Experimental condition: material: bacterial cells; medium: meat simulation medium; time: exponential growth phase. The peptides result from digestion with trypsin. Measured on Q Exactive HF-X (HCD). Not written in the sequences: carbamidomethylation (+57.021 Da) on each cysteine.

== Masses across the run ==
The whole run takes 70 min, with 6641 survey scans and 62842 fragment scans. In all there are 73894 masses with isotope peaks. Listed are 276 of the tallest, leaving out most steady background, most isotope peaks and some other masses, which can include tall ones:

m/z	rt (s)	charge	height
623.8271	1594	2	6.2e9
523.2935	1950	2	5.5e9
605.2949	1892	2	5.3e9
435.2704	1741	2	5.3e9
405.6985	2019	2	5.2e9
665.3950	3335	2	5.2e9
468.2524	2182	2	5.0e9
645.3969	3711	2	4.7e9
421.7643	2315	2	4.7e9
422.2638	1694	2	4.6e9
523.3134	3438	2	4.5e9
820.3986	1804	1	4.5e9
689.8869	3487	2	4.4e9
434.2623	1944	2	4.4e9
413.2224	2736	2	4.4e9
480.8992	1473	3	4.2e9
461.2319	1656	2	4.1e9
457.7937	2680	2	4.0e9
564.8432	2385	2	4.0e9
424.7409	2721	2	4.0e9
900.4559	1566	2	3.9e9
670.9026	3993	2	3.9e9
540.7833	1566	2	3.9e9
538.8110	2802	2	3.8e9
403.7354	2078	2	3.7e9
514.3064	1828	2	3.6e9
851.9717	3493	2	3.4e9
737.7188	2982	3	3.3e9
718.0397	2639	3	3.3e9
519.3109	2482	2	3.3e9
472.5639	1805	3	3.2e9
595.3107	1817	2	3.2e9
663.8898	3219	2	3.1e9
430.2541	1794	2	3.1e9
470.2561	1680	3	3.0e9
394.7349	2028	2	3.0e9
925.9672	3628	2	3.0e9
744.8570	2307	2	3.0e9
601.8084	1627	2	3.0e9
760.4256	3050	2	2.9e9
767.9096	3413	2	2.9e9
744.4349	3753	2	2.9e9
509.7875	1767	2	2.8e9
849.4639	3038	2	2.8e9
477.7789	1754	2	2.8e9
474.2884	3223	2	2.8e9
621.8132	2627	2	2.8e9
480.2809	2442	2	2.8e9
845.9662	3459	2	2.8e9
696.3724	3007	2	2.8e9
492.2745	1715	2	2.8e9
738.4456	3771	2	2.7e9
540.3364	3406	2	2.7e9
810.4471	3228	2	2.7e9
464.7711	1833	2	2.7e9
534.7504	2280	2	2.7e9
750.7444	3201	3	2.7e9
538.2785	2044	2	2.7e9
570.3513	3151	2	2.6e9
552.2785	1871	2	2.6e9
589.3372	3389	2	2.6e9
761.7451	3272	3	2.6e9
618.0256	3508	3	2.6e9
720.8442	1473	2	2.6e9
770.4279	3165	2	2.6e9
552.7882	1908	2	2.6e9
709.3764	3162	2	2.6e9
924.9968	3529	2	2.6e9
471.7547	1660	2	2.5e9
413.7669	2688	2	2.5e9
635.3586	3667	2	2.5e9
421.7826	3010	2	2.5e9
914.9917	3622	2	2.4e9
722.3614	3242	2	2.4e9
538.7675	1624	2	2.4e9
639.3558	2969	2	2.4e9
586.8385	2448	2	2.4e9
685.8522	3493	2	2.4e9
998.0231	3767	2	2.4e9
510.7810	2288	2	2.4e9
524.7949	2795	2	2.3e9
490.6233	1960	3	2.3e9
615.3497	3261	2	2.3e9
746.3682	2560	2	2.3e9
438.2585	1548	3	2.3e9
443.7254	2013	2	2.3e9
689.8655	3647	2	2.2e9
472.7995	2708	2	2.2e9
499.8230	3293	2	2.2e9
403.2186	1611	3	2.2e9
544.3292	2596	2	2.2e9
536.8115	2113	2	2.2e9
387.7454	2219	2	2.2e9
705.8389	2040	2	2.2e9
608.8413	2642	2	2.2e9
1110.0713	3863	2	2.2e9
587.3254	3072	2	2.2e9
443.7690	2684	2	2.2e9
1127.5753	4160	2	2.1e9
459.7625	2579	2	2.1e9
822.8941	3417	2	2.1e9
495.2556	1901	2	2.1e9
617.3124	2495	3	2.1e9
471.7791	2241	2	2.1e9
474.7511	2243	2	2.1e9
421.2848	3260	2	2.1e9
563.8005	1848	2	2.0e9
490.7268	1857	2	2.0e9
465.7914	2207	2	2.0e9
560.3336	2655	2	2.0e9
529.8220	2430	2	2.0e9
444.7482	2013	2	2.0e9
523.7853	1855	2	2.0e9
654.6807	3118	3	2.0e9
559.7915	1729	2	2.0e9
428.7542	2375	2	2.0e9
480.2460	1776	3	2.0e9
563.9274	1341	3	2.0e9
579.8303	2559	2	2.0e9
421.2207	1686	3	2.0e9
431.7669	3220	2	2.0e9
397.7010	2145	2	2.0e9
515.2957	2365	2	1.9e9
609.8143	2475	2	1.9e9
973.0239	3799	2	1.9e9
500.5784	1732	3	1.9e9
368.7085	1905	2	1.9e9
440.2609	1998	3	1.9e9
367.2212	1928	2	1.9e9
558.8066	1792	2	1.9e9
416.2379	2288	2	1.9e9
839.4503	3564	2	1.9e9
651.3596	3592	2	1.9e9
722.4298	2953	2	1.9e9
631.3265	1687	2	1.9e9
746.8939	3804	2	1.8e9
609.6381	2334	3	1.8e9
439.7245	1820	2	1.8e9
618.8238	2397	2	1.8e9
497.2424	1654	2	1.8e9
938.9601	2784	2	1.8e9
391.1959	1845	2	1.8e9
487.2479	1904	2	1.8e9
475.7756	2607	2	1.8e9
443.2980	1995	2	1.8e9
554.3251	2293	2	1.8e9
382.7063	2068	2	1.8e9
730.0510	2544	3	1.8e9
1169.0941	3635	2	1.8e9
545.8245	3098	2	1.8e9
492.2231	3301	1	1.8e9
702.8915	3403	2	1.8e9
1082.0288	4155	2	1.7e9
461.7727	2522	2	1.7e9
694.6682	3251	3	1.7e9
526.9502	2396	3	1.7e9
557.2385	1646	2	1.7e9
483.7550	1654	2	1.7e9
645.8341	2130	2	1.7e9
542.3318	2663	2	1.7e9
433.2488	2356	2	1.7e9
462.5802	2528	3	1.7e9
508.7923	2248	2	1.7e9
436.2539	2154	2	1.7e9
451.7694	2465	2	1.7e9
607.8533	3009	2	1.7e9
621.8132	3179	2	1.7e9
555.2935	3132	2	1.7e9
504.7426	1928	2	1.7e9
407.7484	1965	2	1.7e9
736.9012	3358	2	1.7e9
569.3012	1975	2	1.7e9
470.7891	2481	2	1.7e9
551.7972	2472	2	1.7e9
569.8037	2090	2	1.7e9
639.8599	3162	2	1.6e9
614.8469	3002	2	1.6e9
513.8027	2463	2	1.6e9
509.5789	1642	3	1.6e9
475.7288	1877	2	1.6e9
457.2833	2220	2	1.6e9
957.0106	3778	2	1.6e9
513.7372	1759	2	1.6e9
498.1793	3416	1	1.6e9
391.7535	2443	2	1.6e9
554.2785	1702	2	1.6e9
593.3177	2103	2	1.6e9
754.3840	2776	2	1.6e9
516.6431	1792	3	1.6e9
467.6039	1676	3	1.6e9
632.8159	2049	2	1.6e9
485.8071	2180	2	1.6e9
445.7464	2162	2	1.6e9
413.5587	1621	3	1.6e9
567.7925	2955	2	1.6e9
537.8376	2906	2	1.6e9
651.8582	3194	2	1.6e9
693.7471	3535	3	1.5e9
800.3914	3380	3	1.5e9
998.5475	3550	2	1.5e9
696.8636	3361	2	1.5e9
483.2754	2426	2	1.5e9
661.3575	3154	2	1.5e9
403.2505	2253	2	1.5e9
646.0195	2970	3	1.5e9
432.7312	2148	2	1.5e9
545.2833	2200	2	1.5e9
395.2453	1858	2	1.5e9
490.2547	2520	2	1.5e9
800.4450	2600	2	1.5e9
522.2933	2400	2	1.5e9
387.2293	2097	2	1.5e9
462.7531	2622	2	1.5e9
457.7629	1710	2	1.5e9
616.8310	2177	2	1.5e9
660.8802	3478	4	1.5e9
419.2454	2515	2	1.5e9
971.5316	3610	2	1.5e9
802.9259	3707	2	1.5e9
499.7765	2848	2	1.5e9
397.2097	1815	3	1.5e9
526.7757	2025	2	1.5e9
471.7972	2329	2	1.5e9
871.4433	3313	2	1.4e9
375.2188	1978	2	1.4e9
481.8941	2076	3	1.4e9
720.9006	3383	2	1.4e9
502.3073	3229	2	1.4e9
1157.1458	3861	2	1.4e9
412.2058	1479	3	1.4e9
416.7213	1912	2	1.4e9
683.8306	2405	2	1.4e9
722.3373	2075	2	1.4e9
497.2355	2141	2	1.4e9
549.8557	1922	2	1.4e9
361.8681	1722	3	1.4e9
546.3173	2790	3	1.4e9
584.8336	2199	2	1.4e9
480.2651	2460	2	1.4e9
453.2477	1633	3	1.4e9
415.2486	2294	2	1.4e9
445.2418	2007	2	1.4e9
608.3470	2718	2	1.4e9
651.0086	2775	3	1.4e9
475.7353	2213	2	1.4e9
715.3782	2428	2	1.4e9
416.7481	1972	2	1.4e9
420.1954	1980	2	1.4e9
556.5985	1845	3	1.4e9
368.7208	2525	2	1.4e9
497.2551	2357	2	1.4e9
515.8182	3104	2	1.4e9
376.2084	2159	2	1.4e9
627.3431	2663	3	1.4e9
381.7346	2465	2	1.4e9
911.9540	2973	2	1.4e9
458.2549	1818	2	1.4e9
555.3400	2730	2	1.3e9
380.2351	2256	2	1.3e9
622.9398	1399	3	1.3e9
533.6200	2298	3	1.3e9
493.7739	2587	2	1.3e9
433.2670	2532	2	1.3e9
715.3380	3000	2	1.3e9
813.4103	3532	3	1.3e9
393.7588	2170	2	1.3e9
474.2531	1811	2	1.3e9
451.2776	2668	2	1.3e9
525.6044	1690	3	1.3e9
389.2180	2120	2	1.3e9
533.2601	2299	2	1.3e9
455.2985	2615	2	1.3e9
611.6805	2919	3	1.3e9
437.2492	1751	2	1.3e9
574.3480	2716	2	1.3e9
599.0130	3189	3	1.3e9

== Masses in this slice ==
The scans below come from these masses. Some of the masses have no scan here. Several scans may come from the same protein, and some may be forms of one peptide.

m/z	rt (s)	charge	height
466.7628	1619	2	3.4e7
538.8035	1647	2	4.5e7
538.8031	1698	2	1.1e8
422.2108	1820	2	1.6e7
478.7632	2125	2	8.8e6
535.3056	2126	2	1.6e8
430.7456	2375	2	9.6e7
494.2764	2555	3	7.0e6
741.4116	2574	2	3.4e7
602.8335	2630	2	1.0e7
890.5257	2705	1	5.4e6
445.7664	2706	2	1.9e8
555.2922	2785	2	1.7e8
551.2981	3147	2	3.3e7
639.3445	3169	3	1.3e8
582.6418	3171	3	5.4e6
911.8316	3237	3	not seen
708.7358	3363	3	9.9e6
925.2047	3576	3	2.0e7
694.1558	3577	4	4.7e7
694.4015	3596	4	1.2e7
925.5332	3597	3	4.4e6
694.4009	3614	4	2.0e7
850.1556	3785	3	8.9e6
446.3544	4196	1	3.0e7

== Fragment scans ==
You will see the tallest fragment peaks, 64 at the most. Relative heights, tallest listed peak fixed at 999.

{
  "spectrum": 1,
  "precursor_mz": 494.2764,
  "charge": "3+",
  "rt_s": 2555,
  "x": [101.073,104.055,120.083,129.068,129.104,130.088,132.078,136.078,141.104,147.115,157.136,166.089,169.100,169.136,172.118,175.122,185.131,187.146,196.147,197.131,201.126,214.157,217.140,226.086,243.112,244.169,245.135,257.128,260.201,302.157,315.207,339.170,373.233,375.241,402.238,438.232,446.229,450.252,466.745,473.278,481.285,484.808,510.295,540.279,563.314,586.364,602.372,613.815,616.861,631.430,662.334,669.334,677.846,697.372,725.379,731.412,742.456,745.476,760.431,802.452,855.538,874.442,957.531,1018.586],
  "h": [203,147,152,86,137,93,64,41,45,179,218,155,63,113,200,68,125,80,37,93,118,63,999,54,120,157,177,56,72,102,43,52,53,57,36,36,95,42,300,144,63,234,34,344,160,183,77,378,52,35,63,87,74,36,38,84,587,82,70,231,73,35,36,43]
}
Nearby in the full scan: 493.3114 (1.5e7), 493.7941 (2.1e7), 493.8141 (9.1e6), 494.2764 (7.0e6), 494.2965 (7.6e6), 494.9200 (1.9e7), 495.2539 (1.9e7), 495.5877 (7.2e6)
Leading candidate: NQIPAFIEHGVQK
Certainty: good
Alternative assignments: none
Ion assignments: 101.073 (imm(Q)) | 147.115 (y1) | 563.314 (y10(2+)) | 120.083 (imm(F)) | 129.104 (y1-H2O) | 243.112 (b2) | 130.088 (y1-NH3) | 226.086 (b2-NH3) | 339.170 (b3-NH3) | 957.531 (y8) | 697.372 (y6)

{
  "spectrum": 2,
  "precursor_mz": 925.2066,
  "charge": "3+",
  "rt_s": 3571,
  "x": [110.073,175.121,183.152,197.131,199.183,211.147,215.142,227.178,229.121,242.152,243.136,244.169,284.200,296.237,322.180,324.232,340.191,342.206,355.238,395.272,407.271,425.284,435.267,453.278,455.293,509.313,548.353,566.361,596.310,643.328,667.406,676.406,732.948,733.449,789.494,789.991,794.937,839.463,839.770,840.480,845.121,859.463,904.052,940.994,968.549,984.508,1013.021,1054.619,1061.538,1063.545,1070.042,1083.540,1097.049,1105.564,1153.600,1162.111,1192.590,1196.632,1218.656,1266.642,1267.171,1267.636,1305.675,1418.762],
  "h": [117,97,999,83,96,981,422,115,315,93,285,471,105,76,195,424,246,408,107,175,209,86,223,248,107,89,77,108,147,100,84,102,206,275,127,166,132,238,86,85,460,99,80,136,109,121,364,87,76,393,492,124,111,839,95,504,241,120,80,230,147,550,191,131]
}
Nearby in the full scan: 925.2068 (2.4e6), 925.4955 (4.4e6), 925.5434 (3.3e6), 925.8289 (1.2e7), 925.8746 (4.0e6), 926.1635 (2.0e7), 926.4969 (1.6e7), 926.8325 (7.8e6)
Leading candidate: LGIAQAIIHHPSLLILDEPLNGVDPK
Certainty: good
Alternative assignments: none
Ion assignments: 244.169 (y2) | 733.449 (b14(2+)+i) | 839.463 (y8) | 732.948 (b14(2+)) | 789.991 (b15(2+)+i) | 789.494 (b15(2+)) | 1083.540 (y10) | 1196.632 (y11) | 110.073 (imm(H)) | 355.238 (b4) | 284.200 (b3) | 676.406 (b13(2+)) | 1054.619 (b10) | 667.406 (b13-H2O(2+))
Probable second peptide in the scan: ELPIIANGSYEGLLLEHPSVYAYAR [z=3] - 175.121 (y1) | 243.136 (b2) | 340.191 (b3) | 453.278 (b4) | 566.361 (b5) | 643.328 (y5) | 1063.545 (y9) | 1192.590 (y10) | 1305.675 (y11) | 1418.762 (y12)

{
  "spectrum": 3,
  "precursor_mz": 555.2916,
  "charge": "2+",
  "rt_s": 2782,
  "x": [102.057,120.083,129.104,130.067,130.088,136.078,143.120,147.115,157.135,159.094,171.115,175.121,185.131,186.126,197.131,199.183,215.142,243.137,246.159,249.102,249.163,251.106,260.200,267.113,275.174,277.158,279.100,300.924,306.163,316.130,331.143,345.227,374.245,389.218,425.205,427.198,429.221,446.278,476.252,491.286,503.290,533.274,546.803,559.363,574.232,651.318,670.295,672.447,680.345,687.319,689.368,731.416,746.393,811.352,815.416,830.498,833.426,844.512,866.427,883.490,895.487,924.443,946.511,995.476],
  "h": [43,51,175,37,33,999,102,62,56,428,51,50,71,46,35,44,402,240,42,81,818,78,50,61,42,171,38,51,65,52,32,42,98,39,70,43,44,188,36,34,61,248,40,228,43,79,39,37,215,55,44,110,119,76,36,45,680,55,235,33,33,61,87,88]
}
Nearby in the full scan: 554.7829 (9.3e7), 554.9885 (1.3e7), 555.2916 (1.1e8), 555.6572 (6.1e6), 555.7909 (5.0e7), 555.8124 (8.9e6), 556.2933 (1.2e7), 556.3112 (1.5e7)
Leading candidate: YLSGWENLK
Certainty: firm
Alternative assignments: none
Ion assignments: 136.078 (imm(Y)) | 249.163 (a2) | 833.426 (y7) | 159.094 (imm(W)) | 129.104 (y1-H2O) | 277.158 (b2) | 746.393 (y6) | 374.245 (y3) | 946.511 (y8) | 147.115 (y1) | 503.290 (y4) | 260.200 (y2) | 689.368 (y5) | 102.057 (imm(E)) | 815.416 (y7-H2O) | 130.088 (y1-NH3) | 331.143 (int(SGW))
Probable second peptide in the scan: IEWFGSNGKA [z=2] - 243.137 (b2) | 275.174 (y3) | 389.218 (y4) | 429.221 (b3) | 476.252 (y5) | 533.274 (y6) | 680.345 (y7) | 866.427 (y8) | 995.476 (y9)

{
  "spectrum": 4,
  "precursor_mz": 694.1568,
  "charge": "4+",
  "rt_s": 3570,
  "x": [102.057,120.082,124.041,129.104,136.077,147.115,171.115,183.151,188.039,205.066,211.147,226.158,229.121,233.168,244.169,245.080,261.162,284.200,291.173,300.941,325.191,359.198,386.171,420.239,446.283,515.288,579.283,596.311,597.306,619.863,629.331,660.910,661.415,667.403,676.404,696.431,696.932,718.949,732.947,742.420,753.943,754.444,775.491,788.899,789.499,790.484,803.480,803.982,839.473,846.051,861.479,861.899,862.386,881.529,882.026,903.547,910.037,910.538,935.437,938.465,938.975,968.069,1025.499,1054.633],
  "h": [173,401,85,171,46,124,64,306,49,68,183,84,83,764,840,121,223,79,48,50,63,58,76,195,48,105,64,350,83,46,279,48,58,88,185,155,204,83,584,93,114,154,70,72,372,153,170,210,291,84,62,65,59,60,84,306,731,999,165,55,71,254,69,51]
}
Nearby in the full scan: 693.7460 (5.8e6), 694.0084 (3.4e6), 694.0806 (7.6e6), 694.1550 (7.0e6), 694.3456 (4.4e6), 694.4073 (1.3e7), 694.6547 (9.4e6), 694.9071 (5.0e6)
The same neutral mass as scan 2, at another charge and at about the same time. Shared peaks include that scan's b3, b10, b13(2+), b14(2+), y2 and y8.
Leading candidate: LGIAQAIIHHPSLLILDEPLNGVDPK
Certainty: firm
Alternative assignments: none
Ion assignments: 244.169 (y2) | 732.947 (b14(2+)) | 596.311 (int(PLNGVD)) | 903.547 (b17(2+)) | 839.473 (y8) | 629.331 (y6) | 968.069 (b18(2+)) | 420.239 (y8(2+)) | 676.404 (b13(2+)) | 102.057 (imm(E)) | 129.104 (y1-H2O) | 147.115 (y1) | 515.288 (y5) | 742.420 (y7) | 667.403 (b13-H2O(2+)) | 226.158 (y2-H2O) | 284.200 (b3) | 386.171 (int(NGVD)) | 171.115 (b2) | 325.191 (int(PLN)) | 359.198 (y3) | 1054.633 (b10) | 619.863 (b12(2+))

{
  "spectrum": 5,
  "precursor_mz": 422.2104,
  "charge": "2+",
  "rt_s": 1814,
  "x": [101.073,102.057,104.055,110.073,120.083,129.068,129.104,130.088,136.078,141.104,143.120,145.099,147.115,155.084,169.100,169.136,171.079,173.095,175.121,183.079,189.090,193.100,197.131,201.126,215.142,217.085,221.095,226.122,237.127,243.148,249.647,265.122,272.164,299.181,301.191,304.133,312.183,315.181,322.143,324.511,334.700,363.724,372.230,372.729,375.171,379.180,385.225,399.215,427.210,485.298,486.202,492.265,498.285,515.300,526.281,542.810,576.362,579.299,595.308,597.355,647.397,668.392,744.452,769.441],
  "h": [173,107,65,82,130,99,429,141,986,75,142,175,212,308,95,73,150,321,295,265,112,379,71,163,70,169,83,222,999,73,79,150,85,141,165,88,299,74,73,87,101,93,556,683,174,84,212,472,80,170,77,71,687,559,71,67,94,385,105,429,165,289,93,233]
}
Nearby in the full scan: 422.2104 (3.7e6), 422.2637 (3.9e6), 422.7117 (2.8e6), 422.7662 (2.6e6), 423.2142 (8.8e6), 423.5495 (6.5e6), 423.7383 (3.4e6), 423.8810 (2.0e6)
Leading candidate: TYSLGM[Oxidation]R
Certainty: firm
Alternative assignments: none
Ion assignments: 237.127 (a2) | 136.078 (imm(Y)) | 515.300 (y5-CH4SO) | 579.299 (y5) | 175.121 (y1) | 265.122 (b2) | 379.180 (y3) | 315.181 (y3-CH4SO) | 492.265 (y4) | 104.055 (imm(M))
Probable second peptide in the scan: VPAFKPGK [z=2] - 147.115 (y1) | 197.131 (b2) | 301.191 (y3) | 576.362 (y5) | 647.397 (y6) | 744.452 (y7)

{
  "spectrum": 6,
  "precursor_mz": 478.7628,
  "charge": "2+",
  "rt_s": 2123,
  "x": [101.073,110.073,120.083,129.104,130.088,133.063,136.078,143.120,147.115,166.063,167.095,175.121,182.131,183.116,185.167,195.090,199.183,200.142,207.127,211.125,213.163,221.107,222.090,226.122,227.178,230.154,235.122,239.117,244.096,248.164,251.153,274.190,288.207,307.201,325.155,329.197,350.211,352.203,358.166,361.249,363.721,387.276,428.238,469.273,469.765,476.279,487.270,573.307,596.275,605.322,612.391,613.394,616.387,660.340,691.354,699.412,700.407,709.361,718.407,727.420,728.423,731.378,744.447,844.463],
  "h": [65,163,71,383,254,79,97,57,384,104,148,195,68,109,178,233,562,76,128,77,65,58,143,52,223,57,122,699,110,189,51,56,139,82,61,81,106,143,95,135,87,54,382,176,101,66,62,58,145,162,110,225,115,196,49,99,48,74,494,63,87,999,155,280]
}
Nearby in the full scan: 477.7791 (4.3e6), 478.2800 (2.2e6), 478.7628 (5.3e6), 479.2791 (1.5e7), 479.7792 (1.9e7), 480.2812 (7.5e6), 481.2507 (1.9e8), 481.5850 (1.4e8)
Leading candidate: THIEDLTK
Certainty: firm
Alternative assignments: none
Ion assignments: 239.117 (b2) | 718.407 (y6) | 147.115 (y1) | 129.104 (y1-H2O) | 428.238 (y7(2+)) | 130.088 (y1-NH3) | 248.164 (y2) | 110.073 (imm(H)) | 605.322 (y5) | 596.275 (b5) | 352.203 (b3) | 361.249 (y3) | 358.166 (int(IED)) | 709.361 (b6) | 476.279 (y4) | 221.107 (b2-H2O) | 230.154 (y2-H2O) | 691.354 (b6-H2O)

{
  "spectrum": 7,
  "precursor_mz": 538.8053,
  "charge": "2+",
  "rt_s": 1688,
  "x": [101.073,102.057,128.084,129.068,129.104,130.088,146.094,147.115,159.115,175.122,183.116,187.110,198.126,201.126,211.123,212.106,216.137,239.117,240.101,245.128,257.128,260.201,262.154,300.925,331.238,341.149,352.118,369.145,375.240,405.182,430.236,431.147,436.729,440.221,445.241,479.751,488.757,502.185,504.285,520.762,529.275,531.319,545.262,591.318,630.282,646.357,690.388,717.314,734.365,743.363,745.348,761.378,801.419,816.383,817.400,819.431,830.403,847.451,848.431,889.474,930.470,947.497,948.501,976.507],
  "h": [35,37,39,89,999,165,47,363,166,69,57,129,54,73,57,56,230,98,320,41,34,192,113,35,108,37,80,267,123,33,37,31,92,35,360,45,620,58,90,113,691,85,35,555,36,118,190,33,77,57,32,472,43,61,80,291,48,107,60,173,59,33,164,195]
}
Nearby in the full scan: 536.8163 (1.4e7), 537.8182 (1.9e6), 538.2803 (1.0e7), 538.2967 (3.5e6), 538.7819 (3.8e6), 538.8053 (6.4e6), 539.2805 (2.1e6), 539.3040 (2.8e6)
Leading candidate: KTITDEEIK
Certainty: good
Alternative assignments: none
Ion assignments: 129.104 (y1-H2O) | 147.115 (y1) | 260.201 (y2) | 130.088 (y1-NH3) | 948.501 (y8) | 847.451 (y7) | 817.400 (b7) | 734.365 (y6) | 102.057 (imm(E))
Probable second peptide in the scan: QQEVSEISR [z=2] - 175.122 (y1) | 257.128 (b2) | 262.154 (y2) | 375.240 (y3) | 504.285 (y4) | 591.318 (y5) | 690.388 (y6) | 819.431 (y7) | 947.497 (y8)

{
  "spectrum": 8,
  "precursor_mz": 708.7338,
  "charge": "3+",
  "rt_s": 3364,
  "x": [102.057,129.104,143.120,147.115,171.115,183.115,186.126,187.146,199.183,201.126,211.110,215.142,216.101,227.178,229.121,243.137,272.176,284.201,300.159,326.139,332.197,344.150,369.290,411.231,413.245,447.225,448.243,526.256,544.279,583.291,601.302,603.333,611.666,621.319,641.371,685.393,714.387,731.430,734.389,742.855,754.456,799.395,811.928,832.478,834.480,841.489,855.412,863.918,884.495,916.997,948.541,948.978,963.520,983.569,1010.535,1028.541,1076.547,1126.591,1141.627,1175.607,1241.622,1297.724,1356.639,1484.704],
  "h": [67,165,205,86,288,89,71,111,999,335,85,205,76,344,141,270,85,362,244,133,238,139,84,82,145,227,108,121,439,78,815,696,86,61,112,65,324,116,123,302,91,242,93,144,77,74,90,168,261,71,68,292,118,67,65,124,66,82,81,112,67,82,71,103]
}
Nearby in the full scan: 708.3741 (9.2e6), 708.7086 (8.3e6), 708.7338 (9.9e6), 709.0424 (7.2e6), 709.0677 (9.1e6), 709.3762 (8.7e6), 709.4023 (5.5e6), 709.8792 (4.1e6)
Leading candidate: EVDISIGKGEIVGLLGPN[Deamidated]GAGK
Certainty: firm
Alternative assignments: none
Ion assignments: 601.302 (y7) | 544.279 (y6) | 284.201 (int(GLL)) | 201.126 (a2) | 714.387 (y8) | 884.495 (y10) | 300.159 (int(GEI)) | 332.197 (y4) | 447.225 (y5) | 129.104 (y1-H2O) | 229.121 (b2) | 344.150 (b3) | 326.139 (b3-H2O) | 1028.541 (b10) | 526.256 (b5-H2O) | 147.115 (y1) | 211.110 (b2-H2O) | 1297.724 (b13) | 1141.627 (b11) | 834.480 (y18(2+)) | 186.126 (y2-H2O) | 916.997 (b19-NH3(2+)) | 948.541 (y20(2+)) | 102.057 (a1) | 983.569 (y11) | 1010.535 (b10-H2O)

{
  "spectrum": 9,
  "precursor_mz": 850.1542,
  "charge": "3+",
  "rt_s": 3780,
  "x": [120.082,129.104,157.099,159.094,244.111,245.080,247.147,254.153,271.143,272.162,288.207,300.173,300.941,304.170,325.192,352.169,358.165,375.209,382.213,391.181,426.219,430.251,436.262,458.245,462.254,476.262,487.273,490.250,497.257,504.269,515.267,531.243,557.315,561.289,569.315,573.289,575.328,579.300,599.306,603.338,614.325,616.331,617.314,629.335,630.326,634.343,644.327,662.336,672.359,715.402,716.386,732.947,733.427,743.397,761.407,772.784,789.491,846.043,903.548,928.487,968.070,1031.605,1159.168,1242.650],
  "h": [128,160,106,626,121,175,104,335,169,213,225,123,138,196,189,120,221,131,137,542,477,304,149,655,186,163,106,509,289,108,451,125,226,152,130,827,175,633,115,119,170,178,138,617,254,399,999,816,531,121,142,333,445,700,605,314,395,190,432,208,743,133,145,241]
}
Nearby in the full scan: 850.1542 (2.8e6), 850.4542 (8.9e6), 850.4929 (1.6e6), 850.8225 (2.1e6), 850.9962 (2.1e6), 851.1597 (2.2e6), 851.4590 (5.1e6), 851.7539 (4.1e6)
Compared with scan 4, this peptide measures about 225.16 Da lighter. The peaks in common include scan 4's b14(2+), b17(2+) and b18(2+). Shifted by that mass: scan 4's y8 to 614.325 (y6 here).
Leading candidate: LGIAQAIIHHPSLLILDEPLNGVD
Certainty: tentative
Alternative assignments: none
Ion assignments: 968.070 (b18(2+)) | 903.548 (b17(2+)) | 789.491 (b15(2+)) | 732.947 (b14(2+)) | 614.325 (y6)

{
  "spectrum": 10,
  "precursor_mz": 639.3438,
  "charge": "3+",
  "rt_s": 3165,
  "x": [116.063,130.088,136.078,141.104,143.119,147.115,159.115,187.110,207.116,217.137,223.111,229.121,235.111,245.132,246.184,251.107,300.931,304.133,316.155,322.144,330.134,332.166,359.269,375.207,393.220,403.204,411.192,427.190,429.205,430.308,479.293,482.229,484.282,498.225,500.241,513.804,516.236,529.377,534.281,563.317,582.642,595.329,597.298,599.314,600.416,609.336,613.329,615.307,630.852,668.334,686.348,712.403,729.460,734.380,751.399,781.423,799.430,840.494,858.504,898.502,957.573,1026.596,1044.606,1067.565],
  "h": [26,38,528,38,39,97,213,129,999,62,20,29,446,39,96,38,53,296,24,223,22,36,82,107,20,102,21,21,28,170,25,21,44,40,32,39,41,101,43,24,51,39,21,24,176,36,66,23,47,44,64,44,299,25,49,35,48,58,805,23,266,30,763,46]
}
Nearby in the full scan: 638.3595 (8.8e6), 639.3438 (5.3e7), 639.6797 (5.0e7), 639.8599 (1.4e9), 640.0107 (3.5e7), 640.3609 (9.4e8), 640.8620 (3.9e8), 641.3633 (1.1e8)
Leading candidate: GIPFYGITPHVSTLEER
Certainty: tentative
Alternative assignments: none
Ion assignments: 136.078 (imm(Y)) | 751.399 (y13(2+)) | 1067.565 (y9) | 534.281 (y9(2+)) | 143.119 (a2) | 734.380 (y6)

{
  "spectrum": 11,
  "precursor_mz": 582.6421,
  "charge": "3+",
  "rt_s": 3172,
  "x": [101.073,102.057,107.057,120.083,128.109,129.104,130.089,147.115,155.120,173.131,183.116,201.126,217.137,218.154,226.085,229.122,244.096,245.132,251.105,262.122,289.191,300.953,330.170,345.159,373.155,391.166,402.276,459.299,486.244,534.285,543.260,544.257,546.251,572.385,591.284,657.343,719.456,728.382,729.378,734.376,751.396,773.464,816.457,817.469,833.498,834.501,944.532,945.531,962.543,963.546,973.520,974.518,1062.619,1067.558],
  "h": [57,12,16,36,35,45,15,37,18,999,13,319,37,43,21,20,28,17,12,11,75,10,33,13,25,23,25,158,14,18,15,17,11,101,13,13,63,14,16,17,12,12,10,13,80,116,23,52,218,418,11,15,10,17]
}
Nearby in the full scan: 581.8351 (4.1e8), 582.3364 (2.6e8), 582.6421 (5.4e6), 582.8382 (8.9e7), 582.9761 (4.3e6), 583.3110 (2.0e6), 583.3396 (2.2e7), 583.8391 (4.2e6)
Leading candidate: PFYGITPHVSTLEER
Certainty: tentative
Alternative assignments: FANPNLTEEDVINAAK (speculative)
The fragments do not clearly separate these candidates.
Ion assignments, taking the likeliest candidate: 217.137 (a2) | 120.083 (imm(F)) | 534.285 (y9(2+)) | 734.376 (y6) | 1067.558 (y9) | 245.132 (b2) | 102.057 (imm(E)) | 751.396 (y13(2+))

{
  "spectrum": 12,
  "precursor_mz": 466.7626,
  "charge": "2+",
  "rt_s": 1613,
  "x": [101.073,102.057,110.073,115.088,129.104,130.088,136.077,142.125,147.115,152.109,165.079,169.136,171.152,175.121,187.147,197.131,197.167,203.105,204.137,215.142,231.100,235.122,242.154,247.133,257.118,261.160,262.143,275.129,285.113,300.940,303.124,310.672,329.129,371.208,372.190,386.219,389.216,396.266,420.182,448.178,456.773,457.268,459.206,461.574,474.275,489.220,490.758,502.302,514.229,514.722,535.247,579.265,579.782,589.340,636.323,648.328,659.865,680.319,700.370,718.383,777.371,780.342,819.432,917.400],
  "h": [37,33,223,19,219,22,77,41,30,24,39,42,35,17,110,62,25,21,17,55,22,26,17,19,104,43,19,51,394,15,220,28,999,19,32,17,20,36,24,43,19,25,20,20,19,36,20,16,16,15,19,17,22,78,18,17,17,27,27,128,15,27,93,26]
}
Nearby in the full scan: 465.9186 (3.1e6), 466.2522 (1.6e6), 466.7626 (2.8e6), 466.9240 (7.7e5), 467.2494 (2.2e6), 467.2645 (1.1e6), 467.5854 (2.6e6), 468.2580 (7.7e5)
Leading candidate: LTESIQNK
Certainty: firm
Alternative assignments: none
Ion assignments: 129.104 (y1-H2O) | 718.383 (y6) | 187.147 (a2) | 819.432 (y7) | 589.340 (y5) | 197.131 (b2-H2O) | 215.142 (b2) | 261.160 (y2) | 101.073 (imm(Q)) | 102.057 (imm(E)) | 372.190 (y3-NH3) | 147.115 (y1) | 700.370 (y6-H2O) | 130.088 (y1-NH3) | 389.216 (y3) | 371.208 (y3-H2O) | 502.302 (y4)

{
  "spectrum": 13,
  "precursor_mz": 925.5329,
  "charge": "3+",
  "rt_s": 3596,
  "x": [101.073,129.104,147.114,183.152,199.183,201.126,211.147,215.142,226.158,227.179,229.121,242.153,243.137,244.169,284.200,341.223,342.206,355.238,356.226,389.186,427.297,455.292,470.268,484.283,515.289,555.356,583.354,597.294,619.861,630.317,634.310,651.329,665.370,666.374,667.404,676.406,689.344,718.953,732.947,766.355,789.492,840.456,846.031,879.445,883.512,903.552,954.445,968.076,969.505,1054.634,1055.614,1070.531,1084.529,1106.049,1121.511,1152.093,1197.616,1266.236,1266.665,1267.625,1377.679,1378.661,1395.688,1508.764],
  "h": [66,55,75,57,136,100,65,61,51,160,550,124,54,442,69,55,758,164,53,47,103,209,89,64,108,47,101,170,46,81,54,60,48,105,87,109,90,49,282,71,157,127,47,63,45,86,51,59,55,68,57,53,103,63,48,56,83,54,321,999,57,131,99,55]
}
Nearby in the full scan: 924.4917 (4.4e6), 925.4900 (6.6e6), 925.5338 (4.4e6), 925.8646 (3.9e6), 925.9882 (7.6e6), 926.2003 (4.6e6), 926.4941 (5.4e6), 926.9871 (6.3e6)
Against scan 4, this peptide measures about 0.98 Da heavier. Shared peaks include scan 4's b12(2+), b13(2+), b14(2+), b17(2+), b18(2+), y1, y2 and y5. Moved by the same mass: scan 4's y6 to 630.317, y8 to 840.456.
Leading candidate: LGIAQAIIHHPSLLILDEPLN[Deamidated]GVDPK
Certainty: firm
Alternative assignments: none
Ion assignments: 342.206 (int(ILD)) | 244.169 (y2) | 732.947 (b14(2+)) | 455.292 (int(LILD)) | 597.294 (int(PLN[Deamidated]GVD)) | 355.238 (b4) | 789.492 (b15(2+)) | 840.456 (y8) | 242.153 (int(GIA)) | 676.406 (b13(2+)) | 515.289 (y5) | 427.297 (int(SLLI)) | 1084.529 (y10) | 667.404 (b13-H2O(2+)) | 903.552 (b17(2+)) | 1197.616 (y11) | 630.317 (y6) | 147.114 (y1) | 284.200 (b3) | 1054.634 (b10) | 101.073 (imm(Q)) | 968.076 (b18(2+)) | 129.104 (y1-H2O) | 969.505 (y9) | 226.158 (y2-H2O) | 846.031 (b16(2+)) | 619.861 (b12(2+))

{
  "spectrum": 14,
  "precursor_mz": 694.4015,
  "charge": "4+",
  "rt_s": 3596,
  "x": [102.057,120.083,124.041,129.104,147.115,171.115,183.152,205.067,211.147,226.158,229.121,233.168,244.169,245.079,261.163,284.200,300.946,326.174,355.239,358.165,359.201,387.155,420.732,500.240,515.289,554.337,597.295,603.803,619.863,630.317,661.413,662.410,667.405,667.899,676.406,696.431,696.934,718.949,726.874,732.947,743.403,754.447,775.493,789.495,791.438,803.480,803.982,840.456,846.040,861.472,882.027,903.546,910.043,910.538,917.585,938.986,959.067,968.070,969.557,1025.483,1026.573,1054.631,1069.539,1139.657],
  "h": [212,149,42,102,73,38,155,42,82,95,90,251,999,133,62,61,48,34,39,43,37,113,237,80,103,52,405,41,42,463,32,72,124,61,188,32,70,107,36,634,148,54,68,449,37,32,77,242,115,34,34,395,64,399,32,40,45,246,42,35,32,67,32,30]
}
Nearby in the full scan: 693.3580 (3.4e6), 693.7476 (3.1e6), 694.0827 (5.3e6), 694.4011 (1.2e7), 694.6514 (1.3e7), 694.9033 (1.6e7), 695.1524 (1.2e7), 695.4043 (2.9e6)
Same neutral mass as scan 13, in a different charge state and at about the same time. Recurring here: that scan's b16(2+), b17(2+), b18(2+), y1, y2, y5, y6 and y8.
Leading candidate: LGIAQAIIHHPSLLILDEPLN[Deamidated]GVDPK
Certainty: firm
Alternative assignments: none
Ion assignments: 244.169 (y2) | 732.947 (b14(2+)) | 630.317 (y6) | 789.495 (b15(2+)) | 597.295 (int(PLN[Deamidated]GVD)) | 903.546 (b17(2+)) | 968.070 (b18(2+)) | 840.456 (y8) | 420.732 (y8(2+)) | 102.057 (imm(E)) | 676.406 (b13(2+)) | 183.152 (int(PL-CO)) | 743.403 (y7) | 245.079 (int(DE)) | 667.405 (b13-H2O(2+)) | 846.040 (b16(2+)) | 387.155 (int(N[Deamidated]GVD)) | 515.289 (y5) | 129.104 (y1-H2O) | 226.158 (y2-H2O) | 229.121 (int(LD)) | 211.147 (int(PL)) | 147.115 (y1) | 1054.631 (b10) | 284.200 (b3) | 554.337 (b6) | 959.067 (b18-H2O(2+)) | 358.165 (int(LDE)) | 619.863 (b12(2+)) | 355.239 (b4) | 171.115 (b2) | 359.201 (y3) | 326.174 (int(PLN[Deamidated]))

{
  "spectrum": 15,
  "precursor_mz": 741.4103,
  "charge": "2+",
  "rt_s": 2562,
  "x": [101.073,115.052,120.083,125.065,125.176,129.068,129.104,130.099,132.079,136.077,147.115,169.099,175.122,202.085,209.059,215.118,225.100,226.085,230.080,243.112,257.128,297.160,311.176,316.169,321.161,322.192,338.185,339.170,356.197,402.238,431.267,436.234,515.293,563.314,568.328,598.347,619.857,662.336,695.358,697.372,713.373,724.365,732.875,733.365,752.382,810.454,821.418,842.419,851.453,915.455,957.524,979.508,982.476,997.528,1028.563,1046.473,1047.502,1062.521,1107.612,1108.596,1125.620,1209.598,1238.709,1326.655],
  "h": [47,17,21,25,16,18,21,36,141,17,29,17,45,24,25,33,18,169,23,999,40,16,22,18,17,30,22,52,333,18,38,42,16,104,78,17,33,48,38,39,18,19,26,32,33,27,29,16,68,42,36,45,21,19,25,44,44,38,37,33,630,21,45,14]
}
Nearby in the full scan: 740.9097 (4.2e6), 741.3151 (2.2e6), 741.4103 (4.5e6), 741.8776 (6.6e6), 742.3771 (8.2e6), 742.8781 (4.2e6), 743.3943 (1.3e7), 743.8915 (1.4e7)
Leading candidate: NQIPAFIEHGVQK as its M+1 isotope
Certainty: firm
Alternative assignments: none
Ion assignments: 243.112 (b2) | 1125.620 (y10) | 356.197 (b3) | 226.085 (b2-NH3) | 563.314 (y10(2+)) | 568.328 (y5) | 339.170 (b3-NH3) | 101.073 (imm(Q)) | 1238.709 (y11) | 697.372 (y6) | 695.358 (int(PAFIEH)) | 431.267 (y4) | 1107.612 (y10-H2O) | 957.524 (y8) | 619.857 (y11(2+)) | 1108.596 (y10-NH3) | 215.118 (a2) | 147.115 (y1) | 810.454 (y7) | 1028.563 (y9) | 338.185 (b3-H2O) | 120.083 (imm(F)) | 129.104 (y1-H2O) | 225.100 (b2-H2O) | 316.169 (int(PAF)) | 169.099 (int(PA))

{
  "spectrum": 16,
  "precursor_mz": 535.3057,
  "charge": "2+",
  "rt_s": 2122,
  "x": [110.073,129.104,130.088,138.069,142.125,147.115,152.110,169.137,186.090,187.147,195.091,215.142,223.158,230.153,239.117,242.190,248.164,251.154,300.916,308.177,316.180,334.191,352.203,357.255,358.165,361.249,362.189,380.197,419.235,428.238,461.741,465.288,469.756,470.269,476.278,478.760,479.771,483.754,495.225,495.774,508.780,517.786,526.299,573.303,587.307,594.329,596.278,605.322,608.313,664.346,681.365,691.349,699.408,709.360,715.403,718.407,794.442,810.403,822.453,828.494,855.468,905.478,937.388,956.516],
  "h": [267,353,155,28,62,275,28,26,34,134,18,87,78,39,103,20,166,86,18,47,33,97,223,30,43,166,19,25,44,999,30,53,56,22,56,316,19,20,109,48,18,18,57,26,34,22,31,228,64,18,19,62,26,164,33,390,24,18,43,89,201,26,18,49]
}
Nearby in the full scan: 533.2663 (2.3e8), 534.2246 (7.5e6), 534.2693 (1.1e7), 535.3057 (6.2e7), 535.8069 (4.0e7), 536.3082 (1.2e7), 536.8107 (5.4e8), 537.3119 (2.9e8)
Against scan 6, this peptide measures about 113.09 Da heavier. The two peak together, so the shorter may have broken off the longer in the ion source. The peaks in common include scan 6's y1, y2, y3, y4, y5, y6 and y7(2+). Moved by the same mass: that scan's b2 to 352.203 (b3 here), b3 to 465.288 (b4 here), b5 to 709.360 (b6 here), b6 to 822.453 (b7 here).
Leading candidate: LTHIEDLTK
Certainty: firm
Alternative assignments: none
Ion assignments: 428.238 (y7(2+)) | 718.407 (y6) | 129.104 (y1-H2O) | 478.760 (y8(2+)) | 147.115 (y1) | 110.073 (imm(H)) | 605.322 (y5) | 352.203 (b3) | 855.468 (y7) | 248.164 (y2) | 361.249 (y3) | 709.360 (b6) | 130.088 (y1-NH3) | 187.147 (a2) | 495.225 (int(HIED)) | 239.117 (int(TH)) | 334.191 (b3-H2O) | 215.142 (b2) | 251.154 (int(HI)) | 223.158 (int(HI-CO)) | 691.349 (b6-H2O) | 526.299 (p-H2O(2+)) | 476.278 (y4) | 469.756 (y8-H2O(2+)) | 465.288 (b4) | 956.516 (y8) | 419.235 (y7-H2O(2+)) | 822.453 (b7) | 358.165 (int(IED)) | 230.153 (y2-H2O) | 587.307 (y5-H2O) | 905.478 (b8-H2O) | 380.197 (int(HIE)) | 594.329 (b5) | 681.365 (a6) | 362.189 (int(HIE-H2O))

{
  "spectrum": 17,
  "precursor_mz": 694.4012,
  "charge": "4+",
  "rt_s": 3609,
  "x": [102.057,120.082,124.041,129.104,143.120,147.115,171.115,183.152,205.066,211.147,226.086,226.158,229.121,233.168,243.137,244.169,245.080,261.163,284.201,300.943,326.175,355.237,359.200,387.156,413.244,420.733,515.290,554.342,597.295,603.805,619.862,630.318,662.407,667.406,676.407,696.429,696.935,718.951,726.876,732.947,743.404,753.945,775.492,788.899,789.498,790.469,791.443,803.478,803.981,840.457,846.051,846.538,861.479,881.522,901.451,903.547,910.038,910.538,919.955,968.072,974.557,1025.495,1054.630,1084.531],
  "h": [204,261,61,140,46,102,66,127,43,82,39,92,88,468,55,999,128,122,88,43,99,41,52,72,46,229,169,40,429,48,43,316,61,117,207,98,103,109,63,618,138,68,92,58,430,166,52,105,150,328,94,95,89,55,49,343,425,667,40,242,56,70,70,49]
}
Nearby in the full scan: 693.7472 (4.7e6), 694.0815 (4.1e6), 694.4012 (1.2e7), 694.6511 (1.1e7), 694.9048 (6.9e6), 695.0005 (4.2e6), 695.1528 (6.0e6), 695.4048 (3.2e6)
Same neutral mass as scan 13, at another charge and at about the same time. The peaks in common include scan 13's b17(2+), b18(2+), y1, y2, y5, y6, y8 and y10.
Leading candidate: LGIAQAIIHHPSLLILDEPLN[Deamidated]GVDPK
Certainty: firm
Alternative assignments: none
Ion assignments: 244.169 (y2) | 732.947 (b14(2+)) | 789.498 (b15(2+)) | 597.295 (int(PLN[Deamidated]GVD)) | 903.547 (b17(2+)) | 840.457 (y8) | 630.318 (y6) | 968.072 (b18(2+)) | 420.733 (y8(2+)) | 676.407 (b13(2+)) | 102.057 (imm(E)) | 515.290 (y5) | 129.104 (y1-H2O) | 743.404 (y7) | 245.080 (int(DE)) | 183.152 (int(PL-CO)) | 667.406 (b13-H2O(2+)) | 147.115 (y1) | 326.175 (int(PLN[Deamidated])) | 226.158 (y2-H2O) | 229.121 (int(LD)) | 284.201 (b3) | 211.147 (int(PL)) | 387.156 (int(N[Deamidated]GVD)) | 1054.630 (b10) | 171.115 (b2) | 359.200 (y3) | 1084.531 (y10) | 143.120 (a2) | 619.862 (b12(2+)) | 355.237 (b4) | 554.342 (b6)

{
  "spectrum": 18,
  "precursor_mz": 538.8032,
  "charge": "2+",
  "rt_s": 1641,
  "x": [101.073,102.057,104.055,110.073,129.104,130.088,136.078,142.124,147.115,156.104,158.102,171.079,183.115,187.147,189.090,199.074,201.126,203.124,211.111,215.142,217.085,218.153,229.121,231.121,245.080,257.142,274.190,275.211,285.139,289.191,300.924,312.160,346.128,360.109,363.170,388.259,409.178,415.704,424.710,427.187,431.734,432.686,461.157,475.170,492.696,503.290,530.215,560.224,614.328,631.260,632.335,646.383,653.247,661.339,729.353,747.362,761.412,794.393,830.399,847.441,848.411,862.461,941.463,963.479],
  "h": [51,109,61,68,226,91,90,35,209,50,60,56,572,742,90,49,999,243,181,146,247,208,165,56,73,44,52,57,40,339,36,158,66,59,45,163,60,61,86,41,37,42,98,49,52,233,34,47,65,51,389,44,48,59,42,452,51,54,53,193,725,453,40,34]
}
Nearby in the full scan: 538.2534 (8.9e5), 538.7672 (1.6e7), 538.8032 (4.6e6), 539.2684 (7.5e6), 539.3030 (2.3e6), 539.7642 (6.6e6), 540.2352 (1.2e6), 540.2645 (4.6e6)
Leading candidate: TITDEEIKK
Certainty: firm
Alternative assignments: none
Ion assignments: 187.147 (a2) | 862.461 (y7) | 129.104 (y1-H2O) | 147.115 (y1) | 215.142 (b2) | 102.057 (imm(E)) | 130.088 (y1-NH3) | 275.211 (y2) | 761.412 (y6) | 646.383 (y5) | 431.734 (y7(2+))
Probable second peptide in the scan: EVTDEDVAAK [z=2] - 218.153 (y2) | 229.121 (b2) | 289.191 (y3) | 388.259 (y4) | 503.290 (y5) | 632.335 (y6) | 747.362 (y7) | 848.411 (y8)

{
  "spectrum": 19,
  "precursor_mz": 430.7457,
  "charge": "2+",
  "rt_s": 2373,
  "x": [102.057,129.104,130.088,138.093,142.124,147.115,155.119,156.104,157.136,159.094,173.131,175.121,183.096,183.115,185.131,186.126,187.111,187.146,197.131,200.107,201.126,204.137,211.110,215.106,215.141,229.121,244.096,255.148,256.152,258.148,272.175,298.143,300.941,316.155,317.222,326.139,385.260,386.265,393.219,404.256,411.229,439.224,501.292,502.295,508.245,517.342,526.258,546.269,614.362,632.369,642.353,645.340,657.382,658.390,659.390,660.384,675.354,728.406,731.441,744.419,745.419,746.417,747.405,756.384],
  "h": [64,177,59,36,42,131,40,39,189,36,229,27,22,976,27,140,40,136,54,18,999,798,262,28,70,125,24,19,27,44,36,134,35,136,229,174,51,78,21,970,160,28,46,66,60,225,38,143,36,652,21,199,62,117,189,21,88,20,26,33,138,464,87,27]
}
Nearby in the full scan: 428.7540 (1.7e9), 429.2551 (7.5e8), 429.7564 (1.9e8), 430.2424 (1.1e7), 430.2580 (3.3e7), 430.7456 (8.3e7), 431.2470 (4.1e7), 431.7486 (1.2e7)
Leading candidate: EVDISIGK
Certainty: firm
Alternative assignments: none
Ion assignments: 201.126 (a2) | 404.256 (y4) | 204.137 (y2) | 632.369 (y6) | 211.110 (b2-H2O) | 317.222 (y3) | 517.342 (y5) | 129.104 (y1-H2O) | 326.139 (b3-H2O) | 186.126 (y2-H2O) | 316.155 (a3) | 147.115 (y1) | 229.121 (b2) | 102.057 (a1) | 130.088 (y1-NH3) | 258.148 (int(SIG)) | 187.111 (y2-NH3) | 526.258 (b5-H2O) | 614.362 (y6-H2O) | 215.106 (int(VD)) | 439.224 (b4-H2O) | 731.441 (y7)

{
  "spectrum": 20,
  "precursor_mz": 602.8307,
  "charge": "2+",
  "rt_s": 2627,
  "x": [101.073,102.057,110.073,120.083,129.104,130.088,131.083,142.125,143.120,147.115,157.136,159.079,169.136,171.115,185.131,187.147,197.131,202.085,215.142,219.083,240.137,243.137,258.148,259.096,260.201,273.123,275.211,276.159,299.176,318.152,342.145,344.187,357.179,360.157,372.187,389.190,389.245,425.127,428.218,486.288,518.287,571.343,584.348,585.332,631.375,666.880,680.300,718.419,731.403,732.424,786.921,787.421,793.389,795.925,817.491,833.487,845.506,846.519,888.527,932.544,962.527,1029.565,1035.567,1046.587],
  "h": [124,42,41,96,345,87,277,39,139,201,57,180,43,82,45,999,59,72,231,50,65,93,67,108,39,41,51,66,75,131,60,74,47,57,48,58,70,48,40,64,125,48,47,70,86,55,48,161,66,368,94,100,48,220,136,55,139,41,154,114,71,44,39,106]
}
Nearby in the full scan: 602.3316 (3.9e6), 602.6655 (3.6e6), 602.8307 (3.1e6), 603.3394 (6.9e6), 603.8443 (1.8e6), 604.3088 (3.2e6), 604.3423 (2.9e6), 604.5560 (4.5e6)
Leading candidate: SANSLTIEIEK
Certainty: firm
Alternative assignments: none
Ion assignments: 732.424 (y6) | 129.104 (y1-H2O) | 131.083 (a2) | 147.115 (y1) | 159.079 (b2) | 845.506 (y7) | 518.287 (y4) | 932.544 (y8) | 1046.587 (y9) | 130.088 (y1-NH3) | 631.375 (y5) | 344.187 (int(TIE)) | 389.245 (y3) | 258.148 (y2-H2O) | 276.159 (y2) | 342.145 (b4-H2O) | 360.157 (b4) | 1029.565 (y9-NH3) | 102.057 (imm(E)) | 273.123 (b3)

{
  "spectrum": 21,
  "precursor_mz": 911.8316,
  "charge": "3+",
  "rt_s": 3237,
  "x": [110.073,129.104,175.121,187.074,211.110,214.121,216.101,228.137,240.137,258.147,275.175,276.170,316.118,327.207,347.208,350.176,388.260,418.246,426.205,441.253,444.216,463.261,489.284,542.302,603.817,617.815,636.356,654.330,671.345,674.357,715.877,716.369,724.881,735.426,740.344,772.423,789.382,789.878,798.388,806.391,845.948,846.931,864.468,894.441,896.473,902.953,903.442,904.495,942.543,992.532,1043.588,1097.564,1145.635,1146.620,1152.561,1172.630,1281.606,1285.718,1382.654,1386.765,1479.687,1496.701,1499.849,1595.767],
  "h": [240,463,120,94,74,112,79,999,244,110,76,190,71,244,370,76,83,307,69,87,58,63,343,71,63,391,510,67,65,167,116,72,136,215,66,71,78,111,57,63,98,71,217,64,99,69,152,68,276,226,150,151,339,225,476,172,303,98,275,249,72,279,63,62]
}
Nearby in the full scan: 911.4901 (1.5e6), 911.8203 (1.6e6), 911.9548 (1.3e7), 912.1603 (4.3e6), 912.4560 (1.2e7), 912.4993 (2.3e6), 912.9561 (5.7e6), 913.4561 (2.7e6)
Leading candidate: ADEKPENSLLHITIETPEQSLLQK
Certainty: firm
Alternative assignments: none
Ion assignments: 129.104 (y1-H2O) | 617.815 (b11(2+)) | 1145.635 (y20(2+)) | 942.543 (y8) | 1386.765 (y12) | 110.073 (imm(H)) | 1172.630 (y10) | 674.357 (b12(2+)) | 1097.564 (b10) | 1043.588 (y9) | 724.881 (b13(2+)) | 715.877 (b13-H2O(2+)) | 258.147 (y2-NH3) | 896.473 (b16(2+)) | 845.948 (b15(2+)) | 1285.718 (y11) | 187.074 (b2) | 388.260 (y3) | 275.175 (y2) | 716.369 (b13-NH3(2+)) | 316.118 (b3) | 772.423 (b14-H2O(2+)) | 426.205 (b4-H2O) | 1499.849 (y13) | 463.261 (y8-NH3(2+)) | 444.216 (b4)
Probable second peptide in the scan: INVNTECQEVFAAATR [z=2] - 175.121 (y1) | 228.137 (b2) | 276.170 (y2) | 327.207 (b3) | 347.208 (y3) | 418.246 (y4) | 441.253 (b4) | 489.284 (y5) | 542.302 (b5) | 636.356 (y6) | 671.345 (b6) | 735.426 (y7) | 864.468 (y8) | 992.532 (y9) | 1152.561 (y10) | 1281.606 (y11) | 1382.654 (y12) | 1496.701 (y13) | 1595.767 (y14)

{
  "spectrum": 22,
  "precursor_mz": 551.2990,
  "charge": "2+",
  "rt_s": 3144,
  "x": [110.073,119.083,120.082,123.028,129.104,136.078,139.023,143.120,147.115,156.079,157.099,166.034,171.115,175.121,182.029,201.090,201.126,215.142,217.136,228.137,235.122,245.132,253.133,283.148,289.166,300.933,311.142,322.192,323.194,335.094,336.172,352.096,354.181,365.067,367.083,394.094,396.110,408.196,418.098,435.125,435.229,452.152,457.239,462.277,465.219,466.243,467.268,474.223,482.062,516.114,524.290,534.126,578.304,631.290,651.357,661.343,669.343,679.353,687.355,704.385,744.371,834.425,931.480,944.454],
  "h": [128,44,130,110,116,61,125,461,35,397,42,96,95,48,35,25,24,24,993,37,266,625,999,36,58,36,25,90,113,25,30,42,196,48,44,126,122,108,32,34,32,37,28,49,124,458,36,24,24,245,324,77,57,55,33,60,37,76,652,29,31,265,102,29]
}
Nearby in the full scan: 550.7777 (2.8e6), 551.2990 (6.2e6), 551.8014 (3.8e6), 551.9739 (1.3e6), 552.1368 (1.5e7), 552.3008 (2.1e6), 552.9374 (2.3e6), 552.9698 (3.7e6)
Leading candidate: GIPFYGITPH
Certainty: firm
Alternative assignments: none
Ion assignments: 253.133 (y2) | 217.136 (int(PF-CO)) | 687.355 (y6) | 245.132 (int(PF)) | 143.120 (a2) | 466.243 (y8(2+)) | 156.079 (y1) | 524.290 (y5) | 235.122 (y2-H2O) | 834.425 (y7) | 354.181 (y3) | 120.082 (imm(F)) | 110.073 (imm(H)) | 465.219 (int(PFYG)) | 408.196 (int(PFY)) | 931.480 (y8) | 171.115 (b2) | 679.353 (int(PFYGIT)) | 136.078 (imm(Y)) | 578.304 (b5) | 669.343 (y6-H2O) | 283.148 (int(FY-CO)) | 467.268 (y4) | 435.229 (int(YGIT)) | 336.172 (y3-H2O) | 457.239 (y8-H2O(2+)) | 311.142 (int(FY)) | 215.142 (int(IT))

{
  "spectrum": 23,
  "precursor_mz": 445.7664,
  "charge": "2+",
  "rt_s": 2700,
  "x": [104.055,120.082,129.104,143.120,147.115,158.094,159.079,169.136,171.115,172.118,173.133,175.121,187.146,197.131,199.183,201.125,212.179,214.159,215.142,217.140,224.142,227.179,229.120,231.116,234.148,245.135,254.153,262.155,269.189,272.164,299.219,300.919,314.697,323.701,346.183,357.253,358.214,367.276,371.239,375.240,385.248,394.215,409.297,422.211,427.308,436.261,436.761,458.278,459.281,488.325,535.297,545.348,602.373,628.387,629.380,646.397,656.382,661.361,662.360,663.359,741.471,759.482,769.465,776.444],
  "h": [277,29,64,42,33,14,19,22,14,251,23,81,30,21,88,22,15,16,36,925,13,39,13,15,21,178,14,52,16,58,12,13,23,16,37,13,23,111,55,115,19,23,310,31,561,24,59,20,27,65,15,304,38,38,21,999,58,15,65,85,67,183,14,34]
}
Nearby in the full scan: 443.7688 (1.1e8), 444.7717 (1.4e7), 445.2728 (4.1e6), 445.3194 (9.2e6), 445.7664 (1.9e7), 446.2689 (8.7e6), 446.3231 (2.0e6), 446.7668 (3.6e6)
Leading candidate: MLTGLISR
Certainty: firm
Alternative assignments: none
Ion assignments: 646.397 (y6) | 217.140 (a2) | 545.348 (y5) | 104.055 (imm(M)) | 759.482 (y7) | 245.135 (b2) | 375.240 (y3) | 199.183 (int(LI-CO)) | 175.121 (y1) | 741.471 (y7-H2O) | 488.325 (y4) | 436.761 (p-H2O(2+)) | 272.164 (int(LTG)) | 371.239 (y7-H2O(2+)) | 262.155 (y2) | 143.120 (int(GL-CO)) | 227.179 (int(LI)) | 628.387 (y6-H2O) | 346.183 (b3) | 215.142 (int(LT)) | 187.146 (int(LT-CO)) | 314.697 (y6-H2O(2+)) | 358.214 (y3-NH3) | 201.125 (int(IS)) | 197.131 (int(LT-H2O)) | 629.380 (b6) | 159.079 (int(TG)) | 385.248 (int(LTGL)) | 323.701 (y6(2+)) | 254.153 (int(LTG-H2O)) | 171.115 (int(GL)) | 158.094 (y1-NH3)

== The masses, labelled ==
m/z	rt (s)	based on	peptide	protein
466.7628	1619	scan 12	LTESIQNK	ABC transporter ATP-binding protein (A0AAW9K749)
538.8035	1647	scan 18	TITDEEIKK	ABC transporter ATP-binding protein (A0AAW9K749)
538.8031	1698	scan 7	KTITDEEIK	ABC transporter ATP-binding protein (A0AAW9K749)
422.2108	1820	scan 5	TYSLGM[Oxidation]R	ABC transporter ATP-binding protein (A0AAW9K749)
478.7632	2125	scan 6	THIEDLTK	ABC transporter ATP-binding protein (A0AAW9K749)
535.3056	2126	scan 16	LTHIEDLTK	ABC transporter ATP-binding protein (A0AAW9K749)
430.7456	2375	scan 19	EVDISIGK	ABC transporter ATP-binding protein (A0AAW9K749)
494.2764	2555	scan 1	NQIPAFIEHGVQK	ABC transporter ATP-binding protein (A0AAW9K749)
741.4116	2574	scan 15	NQIPAFIEHGVQK as its M+1 isotope	ABC transporter ATP-binding protein (A0AAW9K749)
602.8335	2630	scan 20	SANSLTIEIEK	ABC transporter ATP-binding protein (A0AAW9K749)
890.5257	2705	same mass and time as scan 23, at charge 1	MLTGLISR	ABC transporter ATP-binding protein (A0AAW9K749)
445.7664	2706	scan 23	MLTGLISR	ABC transporter ATP-binding protein (A0AAW9K749)
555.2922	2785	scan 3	YLSGWENLK	ABC transporter ATP-binding protein (A0AAW9K749)
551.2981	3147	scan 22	GIPFYGITPH	ABC transporter ATP-binding protein (A0AAW9K749)
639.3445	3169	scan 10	GIPFYGITPHVSTLEER (uncertain)	ABC transporter ATP-binding protein (A0AAW9K749), if the peptide is right
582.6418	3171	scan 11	PFYGITPHVSTLEER (only a guess)	ABC transporter ATP-binding protein (A0AAW9K749), if the peptide is right
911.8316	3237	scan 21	ADEKPENSLLHITIETPEQSLLQK	ABC transporter ATP-binding protein (A0AAW9K749)
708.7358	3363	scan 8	EVDISIGKGEIVGLLGPN[Deamidated]GAGK	ABC transporter ATP-binding protein (A0AAW9K749)
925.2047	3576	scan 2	LGIAQAIIHHPSLLILDEPLNGVDPK	ABC transporter ATP-binding protein (A0AAW9K749)
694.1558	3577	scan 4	LGIAQAIIHHPSLLILDEPLNGVDPK	ABC transporter ATP-binding protein (A0AAW9K749)
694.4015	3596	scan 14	LGIAQAIIHHPSLLILDEPLN[Deamidated]GVDPK	ABC transporter ATP-binding protein (A0AAW9K749)
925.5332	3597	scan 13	LGIAQAIIHHPSLLILDEPLN[Deamidated]GVDPK	ABC transporter ATP-binding protein (A0AAW9K749)
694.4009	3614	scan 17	LGIAQAIIHHPSLLILDEPLN[Deamidated]GVDPK	ABC transporter ATP-binding protein (A0AAW9K749)
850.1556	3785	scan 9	LGIAQAIIHHPSLLILDEPLNGVD (uncertain)	ABC transporter ATP-binding protein (A0AAW9K749), if the peptide is right
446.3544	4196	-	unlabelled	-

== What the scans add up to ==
- Scans 1, 2, 3, 4, 5, 6, 7, 8, 12, 13, 14, 15, 16, 17, 18, 19, 20, 21, 22 and 23: 15 peptides of ABC transporter ATP-binding protein (RAK27_10390, A0AAW9K749). These scans cover residues 23-44, 50-57, 92-100, 108-117, 124-131, 134-140, 143-168, 212-244 and 257-290 of its 308 residues. Scans 9, 10 and 11 may belong here too.